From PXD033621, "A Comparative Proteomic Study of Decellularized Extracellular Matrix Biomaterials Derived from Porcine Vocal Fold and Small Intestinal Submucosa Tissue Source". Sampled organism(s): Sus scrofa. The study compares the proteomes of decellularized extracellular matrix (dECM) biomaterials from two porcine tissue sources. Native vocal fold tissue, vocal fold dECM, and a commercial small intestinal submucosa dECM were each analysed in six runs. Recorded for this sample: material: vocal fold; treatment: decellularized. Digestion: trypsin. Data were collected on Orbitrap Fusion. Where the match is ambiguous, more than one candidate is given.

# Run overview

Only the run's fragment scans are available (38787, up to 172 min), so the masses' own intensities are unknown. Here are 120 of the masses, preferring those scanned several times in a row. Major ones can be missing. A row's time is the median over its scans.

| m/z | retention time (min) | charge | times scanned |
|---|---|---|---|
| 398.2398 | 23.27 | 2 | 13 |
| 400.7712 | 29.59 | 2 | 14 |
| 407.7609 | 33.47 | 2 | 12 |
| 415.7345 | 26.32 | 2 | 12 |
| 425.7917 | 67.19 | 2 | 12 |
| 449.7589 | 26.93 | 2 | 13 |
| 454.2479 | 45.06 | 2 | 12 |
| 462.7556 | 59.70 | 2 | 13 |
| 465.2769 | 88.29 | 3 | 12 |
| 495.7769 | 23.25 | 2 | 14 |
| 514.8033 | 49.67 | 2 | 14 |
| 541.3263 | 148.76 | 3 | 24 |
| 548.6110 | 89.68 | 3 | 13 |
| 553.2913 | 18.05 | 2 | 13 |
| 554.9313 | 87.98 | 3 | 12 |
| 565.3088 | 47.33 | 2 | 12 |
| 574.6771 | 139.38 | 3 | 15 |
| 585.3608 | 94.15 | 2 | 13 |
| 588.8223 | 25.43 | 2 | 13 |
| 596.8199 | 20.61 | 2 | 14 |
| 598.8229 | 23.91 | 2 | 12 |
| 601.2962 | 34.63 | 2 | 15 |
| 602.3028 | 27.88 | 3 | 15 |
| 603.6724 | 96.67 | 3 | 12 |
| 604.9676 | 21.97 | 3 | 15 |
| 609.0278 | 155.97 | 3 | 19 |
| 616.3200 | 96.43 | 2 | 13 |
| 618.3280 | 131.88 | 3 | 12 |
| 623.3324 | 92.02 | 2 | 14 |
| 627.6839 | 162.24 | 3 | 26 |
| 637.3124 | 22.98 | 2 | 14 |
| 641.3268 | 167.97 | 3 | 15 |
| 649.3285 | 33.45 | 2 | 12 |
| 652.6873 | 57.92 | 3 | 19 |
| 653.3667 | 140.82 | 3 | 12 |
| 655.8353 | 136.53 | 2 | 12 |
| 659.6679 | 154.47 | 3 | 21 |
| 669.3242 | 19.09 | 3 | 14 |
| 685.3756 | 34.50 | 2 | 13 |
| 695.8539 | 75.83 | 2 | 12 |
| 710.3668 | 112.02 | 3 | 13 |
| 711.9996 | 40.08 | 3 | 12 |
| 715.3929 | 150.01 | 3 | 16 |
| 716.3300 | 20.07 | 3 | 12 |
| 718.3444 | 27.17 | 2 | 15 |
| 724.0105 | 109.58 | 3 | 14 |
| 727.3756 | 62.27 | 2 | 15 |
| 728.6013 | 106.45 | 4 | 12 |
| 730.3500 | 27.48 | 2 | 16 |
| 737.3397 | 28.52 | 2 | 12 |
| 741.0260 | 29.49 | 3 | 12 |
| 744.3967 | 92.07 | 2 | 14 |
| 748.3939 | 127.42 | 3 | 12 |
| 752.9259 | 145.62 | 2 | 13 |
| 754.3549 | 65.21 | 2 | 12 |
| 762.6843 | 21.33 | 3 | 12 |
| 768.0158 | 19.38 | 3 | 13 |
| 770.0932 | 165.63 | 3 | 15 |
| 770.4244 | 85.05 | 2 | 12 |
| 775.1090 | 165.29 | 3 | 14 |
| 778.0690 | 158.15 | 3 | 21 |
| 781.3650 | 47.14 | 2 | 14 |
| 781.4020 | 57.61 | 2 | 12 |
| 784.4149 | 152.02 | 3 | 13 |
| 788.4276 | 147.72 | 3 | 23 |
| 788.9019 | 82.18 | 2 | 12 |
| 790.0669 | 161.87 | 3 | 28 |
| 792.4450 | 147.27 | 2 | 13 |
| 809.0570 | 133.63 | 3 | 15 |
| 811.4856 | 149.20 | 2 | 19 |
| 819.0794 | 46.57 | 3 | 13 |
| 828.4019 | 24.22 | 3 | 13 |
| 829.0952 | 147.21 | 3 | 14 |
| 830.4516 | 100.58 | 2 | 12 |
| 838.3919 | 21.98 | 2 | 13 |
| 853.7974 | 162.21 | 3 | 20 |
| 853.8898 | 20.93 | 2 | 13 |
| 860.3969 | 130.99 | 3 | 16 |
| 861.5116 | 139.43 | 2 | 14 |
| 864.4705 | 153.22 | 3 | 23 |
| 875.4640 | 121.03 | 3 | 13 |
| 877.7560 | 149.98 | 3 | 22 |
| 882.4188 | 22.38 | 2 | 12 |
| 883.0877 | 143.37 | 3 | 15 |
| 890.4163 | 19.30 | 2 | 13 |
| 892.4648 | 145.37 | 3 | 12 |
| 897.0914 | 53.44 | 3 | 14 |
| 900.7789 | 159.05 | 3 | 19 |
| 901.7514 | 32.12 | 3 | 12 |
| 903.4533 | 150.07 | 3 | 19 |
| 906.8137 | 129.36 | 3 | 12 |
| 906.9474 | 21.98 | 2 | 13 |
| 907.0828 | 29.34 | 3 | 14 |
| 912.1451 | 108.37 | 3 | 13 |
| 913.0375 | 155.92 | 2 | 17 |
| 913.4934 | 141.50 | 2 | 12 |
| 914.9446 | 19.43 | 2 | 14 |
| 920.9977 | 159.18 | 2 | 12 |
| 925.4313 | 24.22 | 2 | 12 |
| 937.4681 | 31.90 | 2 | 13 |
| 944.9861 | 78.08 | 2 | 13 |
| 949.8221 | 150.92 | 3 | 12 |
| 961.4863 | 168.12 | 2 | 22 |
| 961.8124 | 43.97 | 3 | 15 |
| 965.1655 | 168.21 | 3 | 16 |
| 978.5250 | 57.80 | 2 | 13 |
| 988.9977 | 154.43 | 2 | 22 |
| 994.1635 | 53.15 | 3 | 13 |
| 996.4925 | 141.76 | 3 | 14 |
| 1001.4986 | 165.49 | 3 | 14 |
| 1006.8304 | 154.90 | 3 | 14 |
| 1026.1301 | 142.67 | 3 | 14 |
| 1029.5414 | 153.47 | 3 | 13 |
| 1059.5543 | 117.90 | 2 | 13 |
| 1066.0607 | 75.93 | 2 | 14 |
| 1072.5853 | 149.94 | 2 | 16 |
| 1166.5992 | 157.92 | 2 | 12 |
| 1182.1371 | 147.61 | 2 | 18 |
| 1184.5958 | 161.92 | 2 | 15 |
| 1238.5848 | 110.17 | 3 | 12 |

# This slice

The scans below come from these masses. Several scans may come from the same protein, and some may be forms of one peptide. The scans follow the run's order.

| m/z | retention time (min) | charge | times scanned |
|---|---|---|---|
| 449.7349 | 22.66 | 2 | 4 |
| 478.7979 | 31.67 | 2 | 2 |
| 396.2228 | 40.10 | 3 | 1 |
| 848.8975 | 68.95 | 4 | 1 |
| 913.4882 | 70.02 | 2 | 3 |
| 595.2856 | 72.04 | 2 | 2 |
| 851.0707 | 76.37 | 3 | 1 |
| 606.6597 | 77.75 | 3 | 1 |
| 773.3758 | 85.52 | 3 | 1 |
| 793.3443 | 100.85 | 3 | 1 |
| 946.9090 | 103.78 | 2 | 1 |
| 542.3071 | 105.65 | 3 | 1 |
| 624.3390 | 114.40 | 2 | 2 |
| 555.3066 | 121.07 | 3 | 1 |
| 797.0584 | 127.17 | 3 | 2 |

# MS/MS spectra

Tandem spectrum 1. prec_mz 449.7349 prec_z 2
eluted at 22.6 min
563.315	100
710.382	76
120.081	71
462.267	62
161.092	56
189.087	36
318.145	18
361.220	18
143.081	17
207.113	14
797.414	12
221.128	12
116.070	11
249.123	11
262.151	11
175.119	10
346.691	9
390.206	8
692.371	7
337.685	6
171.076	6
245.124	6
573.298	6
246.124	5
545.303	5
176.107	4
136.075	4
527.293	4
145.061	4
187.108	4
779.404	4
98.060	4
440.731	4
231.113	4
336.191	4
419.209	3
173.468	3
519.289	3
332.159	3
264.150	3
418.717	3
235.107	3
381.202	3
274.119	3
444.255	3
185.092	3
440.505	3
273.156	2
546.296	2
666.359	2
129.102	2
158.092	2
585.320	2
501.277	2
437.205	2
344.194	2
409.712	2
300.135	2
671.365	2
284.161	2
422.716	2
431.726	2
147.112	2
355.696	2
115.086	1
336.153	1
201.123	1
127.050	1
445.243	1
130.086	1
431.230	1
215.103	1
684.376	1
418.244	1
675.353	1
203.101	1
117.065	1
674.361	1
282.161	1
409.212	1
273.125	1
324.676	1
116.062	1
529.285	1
Best candidate: TSFTTVSR (high)
Annotation:
175.119	y(1)
262.151	y(2)
361.220	y(3)
462.267	y(4)
563.315	y(5)
282.161	y(5)++
710.382	y(6)
355.696	y(6)++
797.414	y(7)
189.087	b(2)
336.153	b(3)
437.205	b(4)
158.092	y(1)-NH3
245.124	y(2)-NH3
344.194	y(3)-NH3
444.255	y(4)-H2O
445.243	y(4)-NH3
545.303	y(5)-H2O
273.156	y(5)-H2O++
692.371	y(6)-H2O
346.691	y(6)-H2O++
779.404	y(7)-H2O
390.206	y(7)-H2O++
171.076	b(2)-H2O
318.145	b(3)-H2O
161.092	a(2)
440.731	p-H2O++
185.092	int. TT-H2O
187.108	int. VS
201.123	int. TV
203.101	int. TT
207.113	int. SF-CO
221.128	int. FT-CO
231.113	int. FT-H2O
235.107	int. SF
249.123	int. FT
120.081	immonium F

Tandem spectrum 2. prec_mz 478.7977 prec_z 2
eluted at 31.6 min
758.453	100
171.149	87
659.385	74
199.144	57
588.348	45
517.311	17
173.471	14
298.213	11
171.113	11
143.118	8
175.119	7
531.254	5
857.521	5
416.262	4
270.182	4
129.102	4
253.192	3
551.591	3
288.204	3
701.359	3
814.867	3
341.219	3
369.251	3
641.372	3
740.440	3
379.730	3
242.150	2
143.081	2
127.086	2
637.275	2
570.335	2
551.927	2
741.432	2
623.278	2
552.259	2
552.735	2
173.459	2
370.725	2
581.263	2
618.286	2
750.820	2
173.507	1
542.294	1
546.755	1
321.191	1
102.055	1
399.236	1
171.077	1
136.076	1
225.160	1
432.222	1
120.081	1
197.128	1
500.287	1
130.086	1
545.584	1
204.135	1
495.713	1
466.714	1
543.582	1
Best candidate: VVVAATQLR (high)
Annotation:
175.119	y(1)
288.204	y(2)
416.262	y(3)
517.311	y(4)
588.348	y(5)
659.385	y(6)
758.453	y(7)
379.730	y(7)++
857.521	y(8)
199.144	b(2)
298.213	b(3)
369.251	b(4)
399.236	y(3)-NH3
500.287	y(4)-NH3
570.335	y(5)-H2O
641.372	y(6)-H2O
321.191	y(6)-H2O++
740.440	y(7)-H2O
741.432	y(7)-NH3
370.725	y(7)-H2O++
171.149	a(2)
143.081	int. AA
143.118	int. VA-CO
171.113	int. VA
242.150	int. QL
270.182	int. VVA
341.219	int. VVAA

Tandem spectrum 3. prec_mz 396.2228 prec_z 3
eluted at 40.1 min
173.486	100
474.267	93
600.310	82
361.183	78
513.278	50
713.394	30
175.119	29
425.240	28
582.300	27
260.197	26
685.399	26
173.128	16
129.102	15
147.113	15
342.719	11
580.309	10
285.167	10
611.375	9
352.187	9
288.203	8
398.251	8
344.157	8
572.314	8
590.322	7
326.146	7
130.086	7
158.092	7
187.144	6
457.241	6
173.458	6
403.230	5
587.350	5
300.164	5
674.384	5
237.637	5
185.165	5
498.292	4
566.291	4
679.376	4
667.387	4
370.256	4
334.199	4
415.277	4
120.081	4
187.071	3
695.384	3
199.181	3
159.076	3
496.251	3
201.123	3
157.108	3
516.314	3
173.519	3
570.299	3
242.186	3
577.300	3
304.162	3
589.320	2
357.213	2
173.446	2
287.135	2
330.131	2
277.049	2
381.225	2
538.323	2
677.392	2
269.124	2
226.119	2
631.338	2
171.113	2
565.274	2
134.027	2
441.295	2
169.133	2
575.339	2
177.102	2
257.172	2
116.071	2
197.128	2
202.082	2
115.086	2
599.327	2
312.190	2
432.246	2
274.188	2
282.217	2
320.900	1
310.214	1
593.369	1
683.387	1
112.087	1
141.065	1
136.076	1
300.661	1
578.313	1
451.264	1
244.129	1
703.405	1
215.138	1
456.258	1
Best candidate: RQLDSILGER (high)
Annotation:
175.119	y(1)
304.162	y(2)
361.183	y(3)
474.267	y(4)
237.637	y(4)++
587.350	y(5)
674.384	y(6)
285.167	b(2)
398.251	b(3)
513.278	b(4)
600.310	b(5)
300.661	b(5)++
713.394	b(6)
157.108	y(1)-H2O
158.092	y(1)-NH3
287.135	y(2)-NH3
344.157	y(3)-NH3
456.258	y(4)-H2O
457.241	y(4)-NH3
381.225	b(3)-NH3
496.251	b(4)-NH3
582.300	b(5)-H2O
695.384	b(6)-H2O
257.172	a(2)
370.256	a(3)
572.314	a(5)
685.399	a(6)
159.076	int. GE-CO
171.113	int. LG
173.128	int. SI-CO
187.071	int. GE
201.123	int. SI
112.087	immonium R-NH3

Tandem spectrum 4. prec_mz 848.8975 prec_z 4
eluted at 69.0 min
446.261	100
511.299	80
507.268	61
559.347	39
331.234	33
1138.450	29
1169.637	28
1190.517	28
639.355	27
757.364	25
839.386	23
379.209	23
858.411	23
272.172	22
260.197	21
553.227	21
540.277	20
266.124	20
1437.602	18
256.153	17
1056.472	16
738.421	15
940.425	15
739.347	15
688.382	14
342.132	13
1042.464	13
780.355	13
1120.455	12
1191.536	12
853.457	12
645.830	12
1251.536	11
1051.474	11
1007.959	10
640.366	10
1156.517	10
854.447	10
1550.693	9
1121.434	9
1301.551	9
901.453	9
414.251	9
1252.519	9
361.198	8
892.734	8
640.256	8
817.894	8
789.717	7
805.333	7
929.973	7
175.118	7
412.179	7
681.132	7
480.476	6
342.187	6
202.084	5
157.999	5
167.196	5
Best candidate: AAN[+0.9840]SPEGQNYSSELHVSLESPGGPEDVQPAAPR as its M+1 isotope (low); or AANSPEGQN[+0.9840]YSSELHVSLESPGGPEDVQPAAPR as its M+1 isotope (very low); or AANSPEGQ[+0.9840]NYSSELHVSLESPGGPEDVQPAAPR as its M+1 isotope (very low)
Annotation, taking the likeliest candidate:
175.118	y(1)
272.172	y(2)
414.251	y(4)
511.299	y(5)
256.153	y(5)++
639.355	y(6)
738.421	y(7)
853.457	y(8)
540.277	y(10)++
645.830	y(13)++
1120.455	b(11)
1007.959	b(19)++
1051.474	b(20)++
361.198	y(7)-NH3++
553.227	b(6)-H2O
1042.464	b(20)-H2O++
342.132	int. PED

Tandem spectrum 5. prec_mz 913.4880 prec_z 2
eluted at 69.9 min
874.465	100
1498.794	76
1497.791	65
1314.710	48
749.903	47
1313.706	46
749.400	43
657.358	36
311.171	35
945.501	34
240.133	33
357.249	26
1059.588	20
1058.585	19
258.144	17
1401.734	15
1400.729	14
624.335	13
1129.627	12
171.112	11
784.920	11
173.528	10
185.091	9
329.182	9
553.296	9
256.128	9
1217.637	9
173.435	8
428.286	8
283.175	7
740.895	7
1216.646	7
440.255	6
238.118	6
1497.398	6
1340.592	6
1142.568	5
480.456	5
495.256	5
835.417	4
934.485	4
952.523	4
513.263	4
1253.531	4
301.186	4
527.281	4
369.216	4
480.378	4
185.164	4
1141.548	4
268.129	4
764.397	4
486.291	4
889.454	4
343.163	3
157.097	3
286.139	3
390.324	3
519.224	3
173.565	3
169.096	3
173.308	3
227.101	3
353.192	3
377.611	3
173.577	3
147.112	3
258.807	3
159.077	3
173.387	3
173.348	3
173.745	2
Best candidate: AVSAPSPSALAPGYAEPLK (high)
Annotation:
147.112	y(1)
357.249	y(3)
486.291	y(4)
874.465	y(8)
945.501	y(9)
1058.585	y(10)
1129.627	y(11)
1216.646	y(12)
1313.706	y(13)
657.358	y(13)++
1400.729	y(14)
1497.791	y(15)
749.400	y(15)++
784.920	y(16)++
171.112	b(2)
258.144	b(3)
329.182	b(4)
513.263	b(6)
740.895	y(15)-NH3++
240.133	b(3)-H2O
311.171	b(4)-H2O
495.256	b(6)-H2O
934.485	b(11)-H2O
301.186	a(4)
157.097	int. PS-CO
159.077	int. SA
169.096	int. AP
185.091	int. PS
227.101	int. EP
238.118	int. SAP-H2O
256.128	int. SAP
343.163	int. SAPS
553.296	int. PSPSAL
749.903	y(15)++ isotope
1059.588	y(10) isotope
1314.710	y(13) isotope
1401.734	y(14) isotope
1498.794	y(15) isotope

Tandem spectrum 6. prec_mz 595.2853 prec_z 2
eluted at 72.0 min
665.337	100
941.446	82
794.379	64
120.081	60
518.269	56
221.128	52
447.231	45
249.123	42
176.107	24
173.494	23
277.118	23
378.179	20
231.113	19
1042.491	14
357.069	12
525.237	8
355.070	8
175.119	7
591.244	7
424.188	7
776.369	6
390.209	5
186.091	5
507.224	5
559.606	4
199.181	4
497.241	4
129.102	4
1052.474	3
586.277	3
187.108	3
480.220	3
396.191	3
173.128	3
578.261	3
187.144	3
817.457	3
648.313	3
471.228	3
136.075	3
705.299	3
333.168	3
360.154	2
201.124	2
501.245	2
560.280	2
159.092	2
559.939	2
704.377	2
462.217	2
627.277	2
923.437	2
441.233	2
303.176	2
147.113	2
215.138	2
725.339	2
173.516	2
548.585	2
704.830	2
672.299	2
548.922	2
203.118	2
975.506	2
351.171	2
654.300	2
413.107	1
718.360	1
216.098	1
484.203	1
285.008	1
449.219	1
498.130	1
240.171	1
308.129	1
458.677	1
Best candidate: FTFEFAGSQR (high)
Annotation:
175.119	y(1)
303.176	y(2)
390.209	y(3)
447.231	y(4)
518.269	y(5)
665.337	y(6)
333.168	y(6)++
794.379	y(7)
941.446	y(8)
471.228	y(8)++
1042.491	y(9)
249.123	b(2)
396.191	b(3)
525.237	b(4)
672.299	b(5)
501.245	y(5)-NH3
648.313	y(6)-NH3
776.369	y(7)-H2O
923.437	y(8)-H2O
462.217	y(8)-H2O++
231.113	b(2)-H2O
378.179	b(3)-H2O
507.224	b(4)-H2O
654.300	b(5)-H2O
221.128	a(2)
497.241	a(4)
586.277	p-H2O++
216.098	int. SQ
277.118	int. FE
424.188	int. FEF
120.081	immonium F

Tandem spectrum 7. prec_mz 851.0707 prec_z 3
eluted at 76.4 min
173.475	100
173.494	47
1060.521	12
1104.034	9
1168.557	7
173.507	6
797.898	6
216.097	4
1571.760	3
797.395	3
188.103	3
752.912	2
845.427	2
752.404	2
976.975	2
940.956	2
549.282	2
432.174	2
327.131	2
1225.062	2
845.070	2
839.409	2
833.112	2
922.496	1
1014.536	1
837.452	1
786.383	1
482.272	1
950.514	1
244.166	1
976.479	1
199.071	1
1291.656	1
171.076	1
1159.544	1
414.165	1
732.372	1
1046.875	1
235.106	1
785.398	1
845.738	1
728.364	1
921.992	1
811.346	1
Best candidate: NTESPAAATHPC[+58.0055]GNPTVIEDVLEK (fairly high)
Annotation:
732.372	y(6)
1571.760	y(14)
786.383	y(14)++
940.956	y(17)++
976.479	y(18)++
1060.521	y(20)++
1104.034	y(21)++
1168.557	y(22)++
216.097	b(2)
432.174	b(4)
1159.544	y(22)-H2O++
199.071	b(2)-NH3
327.131	b(3)-H2O
414.165	b(4)-H2O
188.103	a(2)
845.070	p-H2O+++
976.975	y(18)++ isotope

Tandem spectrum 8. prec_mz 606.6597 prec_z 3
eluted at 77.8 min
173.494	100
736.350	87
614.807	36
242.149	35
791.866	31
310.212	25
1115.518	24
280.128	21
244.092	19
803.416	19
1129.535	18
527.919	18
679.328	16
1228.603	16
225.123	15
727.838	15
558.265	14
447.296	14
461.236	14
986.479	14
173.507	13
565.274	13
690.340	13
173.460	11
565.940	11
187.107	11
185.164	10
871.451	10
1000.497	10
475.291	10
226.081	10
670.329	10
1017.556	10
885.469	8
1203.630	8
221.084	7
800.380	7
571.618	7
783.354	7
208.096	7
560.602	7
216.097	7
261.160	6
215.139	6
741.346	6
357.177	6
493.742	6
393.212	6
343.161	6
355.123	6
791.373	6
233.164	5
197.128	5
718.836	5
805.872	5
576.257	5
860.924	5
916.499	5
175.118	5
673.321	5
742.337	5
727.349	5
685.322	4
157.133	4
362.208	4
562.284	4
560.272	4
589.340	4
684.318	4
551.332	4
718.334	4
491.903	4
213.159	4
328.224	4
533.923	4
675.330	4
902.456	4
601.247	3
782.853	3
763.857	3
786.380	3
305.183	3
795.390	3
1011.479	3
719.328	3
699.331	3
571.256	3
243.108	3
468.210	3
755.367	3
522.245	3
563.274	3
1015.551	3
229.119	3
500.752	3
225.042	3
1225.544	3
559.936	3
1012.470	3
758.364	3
Best candidate: VLDTK[+58.0055]WTLLQEQGTK (low)
Annotation:
305.183	y(3)
562.284	y(5)
690.340	y(6)
803.416	y(7)
916.499	y(8)
1017.556	y(9)
1203.630	y(10)
213.159	b(2)
902.456	b(7)
1015.551	b(8)
673.321	y(6)-NH3
393.212	y(7)-H2O++
185.164	a(2)

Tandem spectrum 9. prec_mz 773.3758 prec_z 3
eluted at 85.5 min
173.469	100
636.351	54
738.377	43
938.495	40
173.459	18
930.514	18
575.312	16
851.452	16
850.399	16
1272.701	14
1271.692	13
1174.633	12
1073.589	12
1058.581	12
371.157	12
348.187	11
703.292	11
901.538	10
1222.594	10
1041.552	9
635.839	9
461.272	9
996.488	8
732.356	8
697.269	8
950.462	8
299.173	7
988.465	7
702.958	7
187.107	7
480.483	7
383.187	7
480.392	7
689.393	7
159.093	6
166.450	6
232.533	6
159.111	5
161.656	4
Best candidate: VSLGGAC[+58.0055]GVGGYGSRSLYNLGGSK as its M+1 isotope (fairly high)
Annotation:
348.187	y(4)
461.272	y(5)
575.312	y(6)
738.377	y(7)
851.452	y(8)
938.495	y(9)
187.107	b(2)
159.111	a(2)

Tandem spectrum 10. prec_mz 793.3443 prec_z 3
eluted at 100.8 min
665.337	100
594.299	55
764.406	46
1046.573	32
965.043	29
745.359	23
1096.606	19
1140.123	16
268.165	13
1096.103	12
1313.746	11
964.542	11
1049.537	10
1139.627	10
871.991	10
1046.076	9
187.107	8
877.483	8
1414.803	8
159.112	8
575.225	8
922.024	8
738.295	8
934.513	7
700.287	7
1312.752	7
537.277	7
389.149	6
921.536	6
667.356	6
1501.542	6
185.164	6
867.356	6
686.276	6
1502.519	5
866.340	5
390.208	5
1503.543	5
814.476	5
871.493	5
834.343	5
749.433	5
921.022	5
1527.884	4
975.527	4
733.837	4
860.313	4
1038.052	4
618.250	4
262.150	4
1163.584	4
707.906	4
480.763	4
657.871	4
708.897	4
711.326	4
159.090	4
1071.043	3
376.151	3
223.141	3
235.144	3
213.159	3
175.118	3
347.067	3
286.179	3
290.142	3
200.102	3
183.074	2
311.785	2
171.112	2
Best candidate: AGMEWYQTC[+58.0055]SNN[+0.9840]GLVAGFQSR (high)
Annotation:
175.118	y(1)
262.150	y(2)
390.208	y(3)
537.277	y(4)
594.299	y(5)
665.337	y(6)
764.406	y(7)
877.483	y(8)
934.513	y(9)
1049.537	y(10)
1163.584	y(11)
389.149	b(4)
575.225	b(5)
738.295	b(6)
866.340	b(7)
1501.542	b(13)
171.112	int. GL
185.164	int. LV-CO
213.159	int. LV
159.090	immonium W

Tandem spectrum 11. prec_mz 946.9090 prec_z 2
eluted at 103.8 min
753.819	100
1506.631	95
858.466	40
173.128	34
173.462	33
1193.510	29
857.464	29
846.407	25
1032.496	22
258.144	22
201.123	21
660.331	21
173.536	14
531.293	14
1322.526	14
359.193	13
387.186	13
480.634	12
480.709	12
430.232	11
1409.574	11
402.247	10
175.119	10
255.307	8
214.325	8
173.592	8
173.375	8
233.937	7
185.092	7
Best candidate: SLGEPSEC[+58.0055]WWEEINR (high)
Annotation:
175.119	y(1)
402.247	y(3)
531.293	y(4)
660.331	y(5)
846.407	y(6)
1032.496	y(7)
1193.510	y(8)
1322.526	y(9)
1409.574	y(10)
1506.631	y(11)
753.819	y(11)++
201.123	b(2)
258.144	b(3)
387.186	b(4)
173.128	a(2)
359.193	a(4)
185.092	int. PS

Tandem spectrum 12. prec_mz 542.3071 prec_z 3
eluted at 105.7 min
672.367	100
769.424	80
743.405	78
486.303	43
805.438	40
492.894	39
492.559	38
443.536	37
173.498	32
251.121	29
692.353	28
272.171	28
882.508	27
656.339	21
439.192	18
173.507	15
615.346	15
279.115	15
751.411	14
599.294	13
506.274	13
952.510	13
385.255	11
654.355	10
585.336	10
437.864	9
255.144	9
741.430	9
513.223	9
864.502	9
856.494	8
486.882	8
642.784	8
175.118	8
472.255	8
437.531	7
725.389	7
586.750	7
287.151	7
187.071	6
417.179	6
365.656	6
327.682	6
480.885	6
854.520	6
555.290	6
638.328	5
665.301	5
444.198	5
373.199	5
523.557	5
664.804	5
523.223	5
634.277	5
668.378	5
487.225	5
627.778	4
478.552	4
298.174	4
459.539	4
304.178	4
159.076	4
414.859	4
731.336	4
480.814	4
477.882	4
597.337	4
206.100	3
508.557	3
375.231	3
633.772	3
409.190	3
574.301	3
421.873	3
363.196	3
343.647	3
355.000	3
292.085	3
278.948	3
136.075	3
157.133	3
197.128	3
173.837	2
Best candidate: TPVPFGGLLAGETLPR (high)
Annotation:
175.118	y(1)
272.171	y(2)
385.255	y(3)
486.303	y(4)
615.346	y(5)
672.367	y(6)
743.405	y(7)
856.494	y(8)
298.174	b(3)
656.339	b(7)
769.424	b(8)
882.508	b(9)
255.144	y(2)-NH3
597.337	y(5)-H2O
654.355	y(6)-H2O
327.682	y(6)-H2O++
725.389	y(7)-H2O
363.196	y(7)-H2O++
638.328	b(7)-H2O
751.411	b(8)-H2O
864.502	b(9)-H2O
741.430	a(8)
159.076	int. GE-CO
187.071	int. GE
197.128	int. PV
472.255	int. PFGGL
555.290	int. PVPFGG
585.336	int. PFGGLL
Probable co-eluting peptide: MFLWMVTR/2 at m/z 542.28, with b(2) 279.115, y(4) 506.274, y(5) 692.353, y(6) 805.438, y(7) 952.510

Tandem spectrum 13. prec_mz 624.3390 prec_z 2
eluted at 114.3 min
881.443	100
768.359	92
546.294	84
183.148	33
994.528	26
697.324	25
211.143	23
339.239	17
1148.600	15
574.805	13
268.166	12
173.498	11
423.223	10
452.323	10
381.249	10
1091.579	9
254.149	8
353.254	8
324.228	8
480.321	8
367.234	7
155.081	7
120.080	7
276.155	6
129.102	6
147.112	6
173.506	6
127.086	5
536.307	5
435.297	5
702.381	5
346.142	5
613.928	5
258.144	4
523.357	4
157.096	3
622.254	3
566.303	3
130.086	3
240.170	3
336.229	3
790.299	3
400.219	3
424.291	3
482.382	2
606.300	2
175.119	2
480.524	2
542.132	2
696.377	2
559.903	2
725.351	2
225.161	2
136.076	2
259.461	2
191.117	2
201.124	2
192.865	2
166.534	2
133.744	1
Best candidate: VGPLLAC[+58.0055]LFEK (high)
Annotation:
147.112	y(1)
276.155	y(2)
423.223	y(3)
536.307	y(4)
697.324	y(5)
768.359	y(6)
881.443	y(7)
994.528	y(8)
1091.579	y(9)
546.294	y(9)++
1148.600	y(10)
574.805	y(10)++
157.096	b(2)
254.149	b(3)
367.234	b(4)
480.321	b(5)
130.086	y(1)-NH3
258.144	y(2)-H2O
129.102	a(2)
339.239	a(4)
452.323	a(5)
127.086	int. GP-CO
155.081	int. GP
183.148	int. PL-CO
211.143	int. PL
268.166	int. GPL
324.228	int. PLL
346.142	int. LAC[+58.0055]
381.249	int. GPLL
120.080	immonium F

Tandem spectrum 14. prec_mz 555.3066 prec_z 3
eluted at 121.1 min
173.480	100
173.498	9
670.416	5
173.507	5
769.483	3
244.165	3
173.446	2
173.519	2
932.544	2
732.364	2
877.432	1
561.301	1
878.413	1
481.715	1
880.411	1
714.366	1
Best candidate: QLSAFGQYVAEILPK (fairly high)
Annotation:
244.165	y(2)
670.416	y(6)
769.483	y(7)
932.544	y(8)
732.364	b(7)
714.366	b(7)-H2O
877.432	b(8)-H2O
878.413	b(8)-NH3

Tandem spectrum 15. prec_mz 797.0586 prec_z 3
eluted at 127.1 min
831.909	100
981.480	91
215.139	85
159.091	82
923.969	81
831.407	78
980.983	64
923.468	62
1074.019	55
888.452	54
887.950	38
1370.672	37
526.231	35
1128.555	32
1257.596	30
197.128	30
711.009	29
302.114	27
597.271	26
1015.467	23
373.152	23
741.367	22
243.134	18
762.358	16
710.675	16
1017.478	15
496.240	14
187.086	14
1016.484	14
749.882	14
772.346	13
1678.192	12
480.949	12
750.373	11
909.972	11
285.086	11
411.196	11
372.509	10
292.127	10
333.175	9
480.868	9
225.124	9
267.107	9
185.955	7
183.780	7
Best candidate: ELWDALYQLEIDKFEYGEK (high)
Annotation:
333.175	y(3)
496.240	y(4)
772.346	y(6)
1015.467	y(8)
1128.555	y(9)
1257.596	y(10)
1370.672	y(11)
749.882	y(12)++
831.407	y(13)++
887.950	y(14)++
923.468	y(15)++
980.983	y(16)++
1074.019	y(17)++
243.134	b(2)
741.367	y(12)-NH3++
225.124	b(2)-H2O
411.196	b(3)-H2O
526.231	b(4)-H2O
597.271	b(5)-H2O
215.139	a(2)
292.127	int. YQ
302.114	int. WD
373.152	int. WDA
159.091	immonium W
831.909	y(13)++ isotope
888.452	y(14)++ isotope
923.969	y(15)++ isotope
981.480	y(16)++ isotope

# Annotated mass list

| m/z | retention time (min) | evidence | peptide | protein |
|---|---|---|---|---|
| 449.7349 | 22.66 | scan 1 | TSFTTVSR | Keratin, type II cytoskeletal 5 (A0A4X1WBQ8) (or a close relative) |
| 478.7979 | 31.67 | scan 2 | VVVAATQLR | Reticulon (A0A8D0SI89) |
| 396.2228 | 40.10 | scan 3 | RQLDSILGER | Keratin, type II cytoskeletal 5 (A0A4X1WBQ8) (or a close relative) |
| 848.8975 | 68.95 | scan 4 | AAN[+0.9840]SPEGQNYSSELHVSLESPGGPEDVQPAAPR as its M+1 isotope (uncertain) | Myozenin 3 (A0A8D1JR96) |
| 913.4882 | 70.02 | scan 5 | AVSAPSPSALAPGYAEPLK | Myozenin 3 (A0A8D1JR96) |
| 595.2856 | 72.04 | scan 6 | FTFEFAGSQR | Myozenin 3 (A0A8D1JR96) |
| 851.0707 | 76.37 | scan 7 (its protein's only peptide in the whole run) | NTESPAAATHPC[+58.0055]GNPTVIEDVLEK | Leiomodin-2 (A0A8D1MN60) (rests on one peptide) |
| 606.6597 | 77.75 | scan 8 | VLDTK[+58.0055]WTLLQEQGTK (only a guess) | Keratin, type II cytoskeletal 5 (A0A4X1WBQ8) (or a close relative), if the peptide is right |
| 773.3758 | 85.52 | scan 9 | VSLGGAC[+58.0055]GVGGYGSRSLYNLGGSK as its M+1 isotope | Keratin, type II cytoskeletal 5 (A0A4X1WBQ8) (or a close relative) |
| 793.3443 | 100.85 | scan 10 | AGMEWYQTC[+58.0055]SNN[+0.9840]GLVAGFQSR | DPT |
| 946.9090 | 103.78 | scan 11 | SLGEPSEC[+58.0055]WWEEINR | DPT |
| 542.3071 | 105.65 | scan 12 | TPVPFGGLLAGETLPR | Myozenin 3 (A0A8D1JR96) |
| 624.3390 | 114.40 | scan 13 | VGPLLAC[+58.0055]LFEK | Lactoperoxidase (A0A8D0TYJ4) |
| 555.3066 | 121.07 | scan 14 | QLSAFGQYVAEILPK | NADH dehydrogenase [ubiquinone] iron-sulfur protein 3, mitochondrial (A0A8D0PQH6) |
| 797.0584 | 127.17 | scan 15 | ELWDALYQLEIDKFEYGEK | TNNT3 |

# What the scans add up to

- Scans 1, 3 and 9: 3 peptides of Keratin, type II cytoskeletal 5 (A0A4X1WBQ8). These scans cover residues 30-37, 48-71 and 233-242 of its 602 residues. Scan 8 may belong here too.
- Scans 4, 5, 6 and 12: 4 peptides of Myozenin 3 (A0A8D1JR96). These scans cover residues 79-88, 108-159 and 208-223 of its 262 residues.
- Scans 10 and 11: 2 peptides of Dermatopontin (DPT, P45846). These scans cover residues 65-100 of its 183 residues.